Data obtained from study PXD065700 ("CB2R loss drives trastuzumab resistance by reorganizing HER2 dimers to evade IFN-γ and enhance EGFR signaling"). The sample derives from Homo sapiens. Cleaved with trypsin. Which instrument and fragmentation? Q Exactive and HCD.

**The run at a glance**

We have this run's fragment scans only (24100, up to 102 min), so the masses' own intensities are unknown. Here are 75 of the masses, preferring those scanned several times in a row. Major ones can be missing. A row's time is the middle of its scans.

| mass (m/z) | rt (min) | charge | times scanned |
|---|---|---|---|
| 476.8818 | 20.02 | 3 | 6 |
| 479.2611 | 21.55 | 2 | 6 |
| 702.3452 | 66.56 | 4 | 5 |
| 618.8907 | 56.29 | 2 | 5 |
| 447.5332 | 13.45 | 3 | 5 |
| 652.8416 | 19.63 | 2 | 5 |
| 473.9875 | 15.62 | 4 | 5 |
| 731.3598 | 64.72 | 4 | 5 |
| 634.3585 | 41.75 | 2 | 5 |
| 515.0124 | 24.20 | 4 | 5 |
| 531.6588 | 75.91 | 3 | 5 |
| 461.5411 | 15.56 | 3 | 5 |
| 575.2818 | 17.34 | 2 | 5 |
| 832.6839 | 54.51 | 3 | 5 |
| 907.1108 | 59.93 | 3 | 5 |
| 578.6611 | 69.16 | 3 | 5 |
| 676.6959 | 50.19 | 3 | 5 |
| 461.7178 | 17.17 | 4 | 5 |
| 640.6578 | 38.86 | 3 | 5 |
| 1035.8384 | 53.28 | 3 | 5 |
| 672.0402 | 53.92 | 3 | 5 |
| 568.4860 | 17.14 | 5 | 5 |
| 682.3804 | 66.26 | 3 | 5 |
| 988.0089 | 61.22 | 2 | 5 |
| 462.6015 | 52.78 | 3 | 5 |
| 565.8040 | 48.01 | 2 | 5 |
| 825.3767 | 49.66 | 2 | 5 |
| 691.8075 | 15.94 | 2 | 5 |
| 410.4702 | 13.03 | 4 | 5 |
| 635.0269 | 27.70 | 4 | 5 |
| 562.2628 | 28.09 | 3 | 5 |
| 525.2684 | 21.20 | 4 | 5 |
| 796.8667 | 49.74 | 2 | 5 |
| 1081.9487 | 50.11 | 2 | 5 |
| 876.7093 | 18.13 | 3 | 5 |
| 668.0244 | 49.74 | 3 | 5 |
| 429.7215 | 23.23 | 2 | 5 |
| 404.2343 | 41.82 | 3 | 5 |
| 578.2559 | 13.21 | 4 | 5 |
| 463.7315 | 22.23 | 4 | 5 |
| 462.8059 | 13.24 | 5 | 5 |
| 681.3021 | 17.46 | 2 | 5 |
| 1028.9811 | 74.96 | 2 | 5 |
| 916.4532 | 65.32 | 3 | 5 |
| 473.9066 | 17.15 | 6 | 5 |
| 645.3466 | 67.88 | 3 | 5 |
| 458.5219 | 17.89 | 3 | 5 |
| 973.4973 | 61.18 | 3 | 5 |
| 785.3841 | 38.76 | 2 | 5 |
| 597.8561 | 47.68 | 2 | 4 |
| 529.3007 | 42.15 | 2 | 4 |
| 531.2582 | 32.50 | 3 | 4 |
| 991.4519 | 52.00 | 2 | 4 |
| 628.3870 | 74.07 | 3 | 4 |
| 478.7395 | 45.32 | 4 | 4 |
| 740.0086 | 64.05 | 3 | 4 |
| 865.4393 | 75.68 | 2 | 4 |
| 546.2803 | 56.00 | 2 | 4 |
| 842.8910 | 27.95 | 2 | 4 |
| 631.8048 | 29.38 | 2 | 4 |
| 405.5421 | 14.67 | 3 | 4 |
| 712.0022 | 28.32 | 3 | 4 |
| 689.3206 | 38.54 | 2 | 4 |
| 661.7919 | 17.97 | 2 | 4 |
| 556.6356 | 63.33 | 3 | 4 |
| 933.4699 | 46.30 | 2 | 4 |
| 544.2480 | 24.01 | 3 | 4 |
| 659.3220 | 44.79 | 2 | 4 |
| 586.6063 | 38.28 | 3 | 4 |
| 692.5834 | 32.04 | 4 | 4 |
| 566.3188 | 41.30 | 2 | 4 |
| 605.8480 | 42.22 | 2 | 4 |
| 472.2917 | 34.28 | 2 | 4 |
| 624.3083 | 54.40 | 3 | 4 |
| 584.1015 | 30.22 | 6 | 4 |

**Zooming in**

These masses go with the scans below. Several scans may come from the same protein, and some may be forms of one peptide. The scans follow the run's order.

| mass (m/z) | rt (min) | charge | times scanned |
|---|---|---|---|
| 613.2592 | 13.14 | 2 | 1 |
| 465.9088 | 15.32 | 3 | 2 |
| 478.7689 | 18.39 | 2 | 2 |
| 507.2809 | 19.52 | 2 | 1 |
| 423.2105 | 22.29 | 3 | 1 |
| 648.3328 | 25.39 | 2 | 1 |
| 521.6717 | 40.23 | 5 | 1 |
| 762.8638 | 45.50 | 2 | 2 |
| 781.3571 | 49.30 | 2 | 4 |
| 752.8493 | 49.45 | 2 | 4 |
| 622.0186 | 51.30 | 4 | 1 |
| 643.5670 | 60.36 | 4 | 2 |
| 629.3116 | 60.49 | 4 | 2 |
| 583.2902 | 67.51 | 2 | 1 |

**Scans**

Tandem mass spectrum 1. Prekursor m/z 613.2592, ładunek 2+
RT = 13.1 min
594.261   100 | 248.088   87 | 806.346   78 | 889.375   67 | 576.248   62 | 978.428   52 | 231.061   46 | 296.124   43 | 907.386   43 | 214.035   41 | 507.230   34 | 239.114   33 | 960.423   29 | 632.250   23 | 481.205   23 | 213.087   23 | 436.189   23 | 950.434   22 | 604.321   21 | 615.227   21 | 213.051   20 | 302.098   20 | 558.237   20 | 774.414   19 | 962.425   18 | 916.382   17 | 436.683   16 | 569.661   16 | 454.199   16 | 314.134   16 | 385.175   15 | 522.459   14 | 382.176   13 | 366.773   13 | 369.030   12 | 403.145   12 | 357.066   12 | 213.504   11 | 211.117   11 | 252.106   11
Best candidate: HTGPNSPDTAND (99%)
Peak assignments: 211.117 -> a2; 213.087 -> internal PD; 231.061 -> y2-NH3; 239.114 -> b2; 248.088 -> y2; 296.124 -> internal PDT-H2O; 302.098 -> y3-NH3; 314.134 -> internal PDT; 403.145 -> y4-NH3; 454.199 -> b9^2; 481.205 -> b10-NH3^2; 507.230 -> b5; 576.248 -> b6-H2O; 594.261 -> b6; 615.227 -> y6-NH3; 632.250 -> y6; 806.346 -> b8; 889.375 -> b9-H2O; 907.386 -> b9; 950.434 -> a10; 960.423 -> b10-H2O; 978.428 -> b10

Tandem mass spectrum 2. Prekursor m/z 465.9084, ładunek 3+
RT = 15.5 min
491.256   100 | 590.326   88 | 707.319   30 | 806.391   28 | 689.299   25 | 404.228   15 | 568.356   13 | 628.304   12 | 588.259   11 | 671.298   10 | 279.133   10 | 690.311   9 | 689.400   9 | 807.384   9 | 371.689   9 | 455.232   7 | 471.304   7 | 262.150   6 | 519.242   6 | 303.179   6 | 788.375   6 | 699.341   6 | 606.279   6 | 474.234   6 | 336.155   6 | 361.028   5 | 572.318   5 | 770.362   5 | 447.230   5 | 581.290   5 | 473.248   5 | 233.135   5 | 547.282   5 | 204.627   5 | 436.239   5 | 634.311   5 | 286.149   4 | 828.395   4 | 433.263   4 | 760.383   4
Best candidate: KDTSSSTVVSTQR (99%)
Peak assignments: 286.149 -> y2-NH3; 303.179 -> y2; 404.228 -> y3; 473.248 -> y4-H2O; 474.234 -> y4-NH3; 491.256 -> y4; 519.242 -> b5; 547.282 -> b11^2; 572.318 -> y5-H2O; 588.259 -> b6-H2O; 590.326 -> y5; 606.279 -> b6; 634.311 -> y12^2; 689.299 -> b7-H2O; 689.400 -> y6; 707.319 -> b7; 788.375 -> b8-H2O; 806.391 -> b8

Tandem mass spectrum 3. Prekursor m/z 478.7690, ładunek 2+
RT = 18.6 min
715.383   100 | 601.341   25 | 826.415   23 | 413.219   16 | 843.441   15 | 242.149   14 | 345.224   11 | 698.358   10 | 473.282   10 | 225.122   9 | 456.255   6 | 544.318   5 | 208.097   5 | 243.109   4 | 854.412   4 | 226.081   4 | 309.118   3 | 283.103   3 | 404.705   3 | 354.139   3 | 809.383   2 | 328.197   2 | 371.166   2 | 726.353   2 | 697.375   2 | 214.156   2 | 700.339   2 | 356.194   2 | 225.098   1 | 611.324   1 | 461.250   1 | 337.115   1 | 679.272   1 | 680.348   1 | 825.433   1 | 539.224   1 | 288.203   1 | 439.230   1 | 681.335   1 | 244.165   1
Best candidate: IQNGAQGIR (99%)
Peak assignments: 214.156 -> a2; 225.122 -> b2-NH3; 242.149 -> b2; 243.109 -> internal QN; 288.203 -> y2; 328.197 -> a3; 345.224 -> y3; 356.194 -> b3; 371.166 -> internal QNGA; 456.255 -> y4-NH3; 473.282 -> y4; 544.318 -> y5; 601.341 -> y6; 698.358 -> y7-NH3; 715.383 -> y7; 826.415 -> y8-NH3; 843.441 -> y8

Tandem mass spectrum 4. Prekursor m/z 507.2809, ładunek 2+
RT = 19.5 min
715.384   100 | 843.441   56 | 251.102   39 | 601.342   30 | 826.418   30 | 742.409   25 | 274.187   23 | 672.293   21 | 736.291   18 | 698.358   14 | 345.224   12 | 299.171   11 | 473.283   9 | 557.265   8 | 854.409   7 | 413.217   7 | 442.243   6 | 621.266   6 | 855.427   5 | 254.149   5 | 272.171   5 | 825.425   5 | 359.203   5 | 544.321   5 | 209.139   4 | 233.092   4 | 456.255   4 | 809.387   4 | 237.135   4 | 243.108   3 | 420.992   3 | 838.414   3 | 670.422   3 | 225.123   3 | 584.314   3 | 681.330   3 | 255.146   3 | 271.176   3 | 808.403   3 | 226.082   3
Relative to scan 3, this peptide measures about 57.02 Da heavier. Recurring here: scan 3's y3, y4, y5, y6, y7 and y8. Shifted by that mass: scan 3's b2 to 299.171, b3 to 413.217.
Best candidate: [+57.0215]-IQNGAQGIR (90%)
Peak assignments: 243.108 -> internal QN; 271.176 -> a2; 299.171 -> b2; 345.224 -> y3; 413.217 -> b3; 456.255 -> y4-NH3; 473.283 -> y4; 544.321 -> y5; 584.314 -> y6-NH3; 601.342 -> y6; 698.358 -> y7-NH3; 715.384 -> y7; 826.418 -> y8-NH3; 843.441 -> y8

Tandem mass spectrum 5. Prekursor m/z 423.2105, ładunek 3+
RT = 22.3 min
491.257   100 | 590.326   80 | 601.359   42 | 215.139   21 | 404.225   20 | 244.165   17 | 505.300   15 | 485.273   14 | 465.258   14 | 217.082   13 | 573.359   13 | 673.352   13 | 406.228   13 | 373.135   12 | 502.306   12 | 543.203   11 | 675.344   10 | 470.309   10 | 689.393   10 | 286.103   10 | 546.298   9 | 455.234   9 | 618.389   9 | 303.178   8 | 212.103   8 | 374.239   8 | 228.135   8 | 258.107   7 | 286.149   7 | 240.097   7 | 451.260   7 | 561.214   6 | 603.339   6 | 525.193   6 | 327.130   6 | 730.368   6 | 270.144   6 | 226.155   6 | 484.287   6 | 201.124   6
Compared with scan 2, this peptide measures about 128.09 Da lighter. Shared peaks include that scan's y2, y3, y4, y5 and y6.
Best candidate: DTSSSTVVSTQR (99%)
Peak assignments: 201.124 -> internal TV; 217.082 -> b2; 286.103 -> b3-H2O; 286.149 -> y2-NH3; 303.178 -> y2; 373.135 -> b4-H2O; 404.225 -> y3; 491.257 -> y4; 561.214 -> b6-H2O; 590.326 -> y5; 689.393 -> y6

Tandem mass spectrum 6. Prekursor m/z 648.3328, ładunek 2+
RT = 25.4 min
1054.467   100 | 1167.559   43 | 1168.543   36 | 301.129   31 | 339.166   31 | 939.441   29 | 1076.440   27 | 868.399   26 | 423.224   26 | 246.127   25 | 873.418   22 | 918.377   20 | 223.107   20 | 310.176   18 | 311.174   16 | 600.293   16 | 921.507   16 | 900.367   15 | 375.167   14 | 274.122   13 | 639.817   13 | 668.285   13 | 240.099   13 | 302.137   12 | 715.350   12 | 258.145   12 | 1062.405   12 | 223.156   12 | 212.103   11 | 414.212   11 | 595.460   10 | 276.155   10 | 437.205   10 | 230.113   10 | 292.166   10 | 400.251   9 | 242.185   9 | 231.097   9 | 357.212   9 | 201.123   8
Best candidate: KIDASQTEFEK (99%)
Peak assignments: 242.185 -> b2; 258.145 -> b5^2; 276.155 -> y2; 357.212 -> b3; 423.224 -> y3; 639.817 -> p-NH3^2; 868.399 -> y7; 873.418 -> b8; 939.441 -> y8; 1054.467 -> y9; 1167.559 -> y10

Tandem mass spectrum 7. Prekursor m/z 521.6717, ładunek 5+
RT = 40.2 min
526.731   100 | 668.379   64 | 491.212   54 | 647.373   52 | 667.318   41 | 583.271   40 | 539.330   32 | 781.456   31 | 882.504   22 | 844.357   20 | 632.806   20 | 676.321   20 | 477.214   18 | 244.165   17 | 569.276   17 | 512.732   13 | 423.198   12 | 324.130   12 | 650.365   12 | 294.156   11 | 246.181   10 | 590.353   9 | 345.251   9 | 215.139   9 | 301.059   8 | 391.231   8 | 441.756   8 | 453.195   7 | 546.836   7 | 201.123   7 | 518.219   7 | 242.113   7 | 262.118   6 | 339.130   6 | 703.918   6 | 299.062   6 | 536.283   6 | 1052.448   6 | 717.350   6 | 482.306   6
Best candidate: FNSHESAAHAIVSVNGTTIEGHVVK (99%)
Peak assignments: 215.139 -> internal TI; 246.181 -> y2; 262.118 -> b2; 294.156 -> internal GHV; 324.130 -> internal EGH; 345.251 -> y3; 391.231 -> y7^2; 423.198 -> internal EGHV; 441.756 -> y8^2; 482.306 -> y4; 491.212 -> b9^2; 518.219 -> b10-NH3^2; 526.731 -> b10^2; 539.330 -> y5; 583.271 -> b11^2; 632.806 -> b12^2; 650.365 -> y6-H2O; 667.318 -> b13-H2O^2; 668.379 -> y6; 676.321 -> b13^2; 717.350 -> b14-NH3^2; 781.456 -> y7; 844.357 -> b8; 882.504 -> y8; 1052.448 -> b10

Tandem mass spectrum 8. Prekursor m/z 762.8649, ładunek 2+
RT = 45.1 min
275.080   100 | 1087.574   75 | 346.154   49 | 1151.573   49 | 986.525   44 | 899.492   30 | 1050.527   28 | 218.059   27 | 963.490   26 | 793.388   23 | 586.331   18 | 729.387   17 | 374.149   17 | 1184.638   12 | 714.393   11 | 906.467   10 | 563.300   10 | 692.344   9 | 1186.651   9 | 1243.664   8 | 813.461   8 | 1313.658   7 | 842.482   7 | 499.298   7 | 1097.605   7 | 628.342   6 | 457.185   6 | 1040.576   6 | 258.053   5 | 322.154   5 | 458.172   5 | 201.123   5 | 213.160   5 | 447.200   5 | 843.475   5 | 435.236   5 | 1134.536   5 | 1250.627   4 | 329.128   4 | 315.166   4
Best candidate: C[+57.0215]GGVTSGLTEQLM[+15.9949]R (99%)
Peak assignments: 201.123 -> internal VT; 218.059 -> b2; 275.080 -> b3; 315.166 -> internal GGVT; 322.154 -> y2; 346.154 -> a4; 374.149 -> b4; 435.236 -> y3; 457.185 -> b5-H2O; 499.298 -> y4-CH4SO; 563.300 -> y4; 628.342 -> y5-CH4SO; 692.344 -> y5; 729.387 -> y6-CH4SO; 793.388 -> y6; 899.492 -> y8-CH4SO; 906.467 -> y7; 963.490 -> y8; 986.525 -> y9-CH4SO; 1050.527 -> y9; 1087.574 -> y10-CH4SO; 1134.536 -> y10-NH3; 1151.573 -> y10; 1243.664 -> y12-CH4SO; 1250.627 -> y11

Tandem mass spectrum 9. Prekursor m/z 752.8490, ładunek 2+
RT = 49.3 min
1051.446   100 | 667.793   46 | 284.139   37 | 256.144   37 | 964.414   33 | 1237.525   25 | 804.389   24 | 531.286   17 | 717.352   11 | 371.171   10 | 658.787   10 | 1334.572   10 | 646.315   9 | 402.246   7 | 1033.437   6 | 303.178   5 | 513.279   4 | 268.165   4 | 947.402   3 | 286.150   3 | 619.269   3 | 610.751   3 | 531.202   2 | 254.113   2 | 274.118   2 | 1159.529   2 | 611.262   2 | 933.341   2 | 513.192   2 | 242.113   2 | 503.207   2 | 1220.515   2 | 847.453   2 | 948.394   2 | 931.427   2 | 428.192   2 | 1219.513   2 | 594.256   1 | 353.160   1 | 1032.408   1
Best candidate: GLPWSC[+57.0215]SADEVQR (99%)
Peak assignments: 256.144 -> internal PW-CO; 268.165 -> b3; 274.118 -> internal WS; 284.139 -> internal PW; 286.150 -> y2-NH3; 303.178 -> y2; 353.160 -> internal PWS-H2O; 371.171 -> internal PWS; 402.246 -> y3; 513.279 -> y4-H2O; 531.202 -> internal PWSC[+57.0215]; 531.286 -> y4; 610.751 -> y10-NH3^2; 619.269 -> y10^2; 646.315 -> y5; 658.787 -> y11-H2O^2; 667.793 -> y11^2; 717.352 -> y6; 804.389 -> y7; 964.414 -> y8; 1033.437 -> y9-H2O; 1051.446 -> y9; 1219.513 -> y10-H2O; 1220.515 -> y10-H2O M+1; 1237.525 -> y10; 1334.572 -> y11

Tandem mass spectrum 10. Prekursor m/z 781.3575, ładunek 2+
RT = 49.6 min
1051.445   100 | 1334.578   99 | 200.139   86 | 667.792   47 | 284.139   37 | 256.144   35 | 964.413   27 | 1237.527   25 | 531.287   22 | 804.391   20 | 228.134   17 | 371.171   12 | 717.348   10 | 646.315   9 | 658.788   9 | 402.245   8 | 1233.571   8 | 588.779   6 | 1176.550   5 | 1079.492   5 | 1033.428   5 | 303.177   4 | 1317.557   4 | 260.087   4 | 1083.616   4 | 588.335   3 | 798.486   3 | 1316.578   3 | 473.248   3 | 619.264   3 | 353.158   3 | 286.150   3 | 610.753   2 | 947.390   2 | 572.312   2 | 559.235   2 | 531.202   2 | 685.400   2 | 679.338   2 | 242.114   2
Compared with scan 9, the neutral mass is about 57.02 Da heavier. Shared peaks include scan 9's y6, y7, y8, y9, y10, y10^2, y11 and y11^2.
Best candidate: [+57.0215]-GLPWSC[+57.0215]SADEVQR (70%)
Peak assignments: 200.139 -> a2; 228.134 -> b2; 256.144 -> internal PW-CO; 284.139 -> internal PW; 286.150 -> y2-NH3; 303.177 -> y2; 353.158 -> internal PWS-H2O; 371.171 -> internal PWS; 402.245 -> y3; 531.202 -> internal PWSC[+57.0215]; 531.287 -> y4; 610.753 -> y10-NH3^2; 619.264 -> y10^2; 646.315 -> y5; 658.788 -> y11-H2O^2; 667.792 -> y11^2; 717.348 -> y6; 804.391 -> y7; 947.390 -> y8-NH3; 964.413 -> y8; 1033.428 -> y9-H2O; 1051.445 -> y9; 1237.527 -> y10; 1316.578 -> y11-H2O; 1317.557 -> y11-NH3; 1334.578 -> y11

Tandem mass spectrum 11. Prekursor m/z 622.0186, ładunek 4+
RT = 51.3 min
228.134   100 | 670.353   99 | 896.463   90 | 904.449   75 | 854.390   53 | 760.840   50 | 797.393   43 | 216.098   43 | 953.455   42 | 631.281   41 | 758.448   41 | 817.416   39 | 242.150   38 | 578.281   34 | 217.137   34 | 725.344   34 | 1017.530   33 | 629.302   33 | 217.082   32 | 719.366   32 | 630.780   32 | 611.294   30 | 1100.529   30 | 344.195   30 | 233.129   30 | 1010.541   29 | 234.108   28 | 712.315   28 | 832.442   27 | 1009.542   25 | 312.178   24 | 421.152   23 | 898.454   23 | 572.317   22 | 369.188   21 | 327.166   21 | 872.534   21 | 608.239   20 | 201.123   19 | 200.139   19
Best candidate: M[+15.9949]IMDTAGNDPYC[+57.0215]FVEFHEHR (55%) / MIM[+15.9949]DTAGNDPYC[+57.0215]FVEFHEHR (40%)
These differ only in where the modification sits.
Peak assignments, taking the likeliest candidate: 233.129 -> a2; 312.178 -> y2; 421.152 -> internal PYC[+57.0215]; 578.281 -> y4; 608.239 -> b5; 630.780 -> y9^2; 631.281 -> y9^2 M+1; 712.315 -> y10^2; 725.344 -> y5; 760.840 -> y11^2; 854.390 -> y6; 953.455 -> y7; 1100.529 -> y8

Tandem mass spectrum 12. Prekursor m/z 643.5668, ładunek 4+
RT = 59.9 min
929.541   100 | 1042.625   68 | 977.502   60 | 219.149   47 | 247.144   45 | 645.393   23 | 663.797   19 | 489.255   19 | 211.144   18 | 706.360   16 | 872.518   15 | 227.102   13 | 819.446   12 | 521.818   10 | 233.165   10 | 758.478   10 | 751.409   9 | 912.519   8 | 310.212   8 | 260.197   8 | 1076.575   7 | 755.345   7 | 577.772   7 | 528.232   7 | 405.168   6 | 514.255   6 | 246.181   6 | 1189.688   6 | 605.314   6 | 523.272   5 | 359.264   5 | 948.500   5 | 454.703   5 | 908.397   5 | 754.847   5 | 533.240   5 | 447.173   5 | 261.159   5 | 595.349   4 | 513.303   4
Best candidate: SQDHFH[+57.0215]VFVGDLSPEITTEDIK (20%) / SQDH[+57.0215]FHVFVGDLSPEITTEDIK (20%) / [+57.0215]-SQDHFHVFVGDLSPEITTEDIK (20%) / SQD[+57.0215]HFHVFVGDLSPEITTEDIK (10%)
These differ only in where the modification sits.
Peak assignments, taking the likeliest candidate: 260.197 -> y2; 405.168 -> b6^2; 454.703 -> b7^2; 523.272 -> y9^2; 528.232 -> b8^2; 577.772 -> b9^2; 605.314 -> y5; 663.797 -> b11^2; 706.360 -> y6; 754.847 -> b13-H2O^2; 755.345 -> b13-NH3^2; 819.446 -> y7; 908.397 -> b7

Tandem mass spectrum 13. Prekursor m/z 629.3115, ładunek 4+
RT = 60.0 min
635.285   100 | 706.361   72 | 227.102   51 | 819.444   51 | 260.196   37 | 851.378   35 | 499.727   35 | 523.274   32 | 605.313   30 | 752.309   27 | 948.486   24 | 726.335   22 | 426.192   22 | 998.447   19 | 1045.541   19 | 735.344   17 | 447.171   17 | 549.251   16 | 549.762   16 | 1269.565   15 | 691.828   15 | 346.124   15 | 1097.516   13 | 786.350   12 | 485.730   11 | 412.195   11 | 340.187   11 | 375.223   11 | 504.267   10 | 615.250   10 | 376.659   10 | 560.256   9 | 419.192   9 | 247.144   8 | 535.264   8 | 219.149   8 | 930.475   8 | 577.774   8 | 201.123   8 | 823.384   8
Best candidate: SQDHFHVFVGDLSPEITTEDIK (99%)
Peak assignments: 201.123 -> internal LS; 219.149 -> internal VF-CO; 227.102 -> internal PE; 247.144 -> internal VF; 260.196 -> y2; 340.187 -> internal PEI; 346.124 -> internal TED; 375.223 -> y3; 376.659 -> b6^2; 419.192 -> internal FVGD; 426.192 -> b7^2; 447.171 -> internal TTED; 499.727 -> b8^2; 504.267 -> y4; 523.274 -> y9^2; 577.774 -> b10^2; 605.313 -> y5; 615.250 -> b5; 635.285 -> b11^2; 691.828 -> b12^2; 706.361 -> y6; 726.335 -> b13-H2O^2; 735.344 -> b13^2; 752.309 -> b6; 819.444 -> y7; 823.384 -> a7; 851.378 -> b7; 930.475 -> y8-H2O; 948.486 -> y8; 998.447 -> b8; 1045.541 -> y9; 1097.516 -> b9; 1269.565 -> b11

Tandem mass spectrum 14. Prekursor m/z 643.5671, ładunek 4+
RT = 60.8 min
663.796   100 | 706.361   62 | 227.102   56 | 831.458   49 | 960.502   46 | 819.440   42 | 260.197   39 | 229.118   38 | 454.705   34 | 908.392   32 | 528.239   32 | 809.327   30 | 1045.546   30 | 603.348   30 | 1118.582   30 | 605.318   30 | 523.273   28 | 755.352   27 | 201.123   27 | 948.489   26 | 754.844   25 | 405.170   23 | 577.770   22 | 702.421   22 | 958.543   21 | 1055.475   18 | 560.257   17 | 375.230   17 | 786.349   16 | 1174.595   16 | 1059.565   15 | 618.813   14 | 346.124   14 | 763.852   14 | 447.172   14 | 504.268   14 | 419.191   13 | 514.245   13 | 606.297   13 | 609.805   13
Best candidate: SQDH[+57.0215]FHVFVGDLSPEITTEDIK (20%) / SQDHFH[+57.0215]VFVGDLSPEITTEDIK (20%) / [+57.0215]-SQDHFHVFVGDLSPEITTEDIK (15%) / SQD[+57.0215]HFHVFVGDLSPEITTEDIK (10%)
These differ only in where the modification sits.
Peak assignments, taking the likeliest candidate: 201.123 -> internal LS; 227.102 -> internal PE; 229.118 -> internal DL; 260.197 -> y2; 346.124 -> internal TED; 375.230 -> y3; 405.170 -> b6^2; 419.191 -> internal FVGD; 447.172 -> internal TTED; 454.705 -> b7^2; 504.268 -> y4; 523.273 -> y9^2; 528.239 -> b8^2; 577.770 -> b9^2; 605.318 -> y5; 663.796 -> b11^2; 706.361 -> y6; 754.844 -> b13-H2O^2; 755.352 -> b13-NH3^2; 763.852 -> b13^2; 809.327 -> b6; 819.440 -> y7; 908.392 -> b7; 948.489 -> y8; 1045.546 -> y9; 1055.475 -> b8

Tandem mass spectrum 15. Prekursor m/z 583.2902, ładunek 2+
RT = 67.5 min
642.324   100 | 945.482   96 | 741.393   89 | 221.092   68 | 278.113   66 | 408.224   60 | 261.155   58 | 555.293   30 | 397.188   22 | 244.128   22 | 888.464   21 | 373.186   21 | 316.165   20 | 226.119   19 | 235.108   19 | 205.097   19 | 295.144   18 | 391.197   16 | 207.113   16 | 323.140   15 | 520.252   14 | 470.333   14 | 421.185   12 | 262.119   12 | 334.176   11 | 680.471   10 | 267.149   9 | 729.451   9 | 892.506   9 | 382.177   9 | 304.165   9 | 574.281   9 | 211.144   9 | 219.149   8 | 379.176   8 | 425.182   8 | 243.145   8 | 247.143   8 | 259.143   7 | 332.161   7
Best candidate: GYGFVSFFNK (99%)
Peak assignments: 205.097 -> internal GF; 207.113 -> internal SF-CO; 219.149 -> internal FV-CO; 221.092 -> b2; 235.108 -> internal SF; 243.145 -> y2-H2O; 244.128 -> y2-NH3; 247.143 -> internal FV; 261.155 -> y2; 262.119 -> internal FN; 267.149 -> internal FF-CO; 278.113 -> b3; 295.144 -> internal FF; 304.165 -> internal GFV; 316.165 -> internal FVS-H2O; 334.176 -> internal FVS; 382.177 -> internal SFF; 391.197 -> y3-NH3; 397.188 -> a4; 408.224 -> y3; 425.182 -> b4; 555.293 -> y4; 574.281 -> p-H2O^2; 642.324 -> y5; 741.393 -> y6; 888.464 -> y7; 945.482 -> y8

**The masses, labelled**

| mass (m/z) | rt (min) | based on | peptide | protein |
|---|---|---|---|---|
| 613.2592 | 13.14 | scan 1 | HTGPNSPDTAND | HNRNPH1 (or a close relative) |
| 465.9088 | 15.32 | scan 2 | KDTSSSTVVSTQR | TIA1 |
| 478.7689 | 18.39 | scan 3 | IQNGAQGIR | HNRNPH1 |
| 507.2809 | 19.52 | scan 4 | [+57.0215]-IQNGAQGIR | HNRNPH1 |
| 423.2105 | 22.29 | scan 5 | DTSSSTVVSTQR | TIA1 |
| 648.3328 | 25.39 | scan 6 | KIDASQTEFEK | SEC31A |
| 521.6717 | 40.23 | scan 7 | FNSHESAAHAIVSVNGTTIEGHVVK | TIA1 |
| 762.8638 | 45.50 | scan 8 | C[+57.0215]GGVTSGLTEQLM[+15.9949]R | TIA1 |
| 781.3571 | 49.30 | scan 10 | [+57.0215]-GLPWSC[+57.0215]SADEVQR (uncertain) | HNRNPH1, if the peptide is right |
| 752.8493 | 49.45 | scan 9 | GLPWSC[+57.0215]SADEVQR | HNRNPH1 |
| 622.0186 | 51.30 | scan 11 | M[+15.9949]IMDTAGNDPYC[+57.0215]FVEFHEHR (site uncertain) | TIA1 |
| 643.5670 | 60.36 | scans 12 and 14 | SQDH[+57.0215]FHVFVGDLSPEITTEDIK (only a guess) | TIA1, if the peptide is right |
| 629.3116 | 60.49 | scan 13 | SQDHFHVFVGDLSPEITTEDIK | TIA1 |
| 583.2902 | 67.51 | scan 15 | GYGFVSFFNK | TIA1 |

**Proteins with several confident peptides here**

- Scans 1, 3, 4 and 9: 3 peptides of Heterogeneous nuclear ribonucleoprotein H (HNRNPH1, P31943). These scans cover residues 17-29, 36-44 and 99-110 of its 449 residues. 1 of the peptides could also come from a close relative. Scan 10 may belong here too.
- Scans 2, 5, 7, 8, 11, 13 and 15: 7 peptides of Cytotoxic granule associated RNA binding protein TIA1 (TIA1, P31483). These scans cover residues 38-57, 89-123, 148-157, 218-231 and 256-280 of its 386 residues. Scans 12 and 14 may belong here too.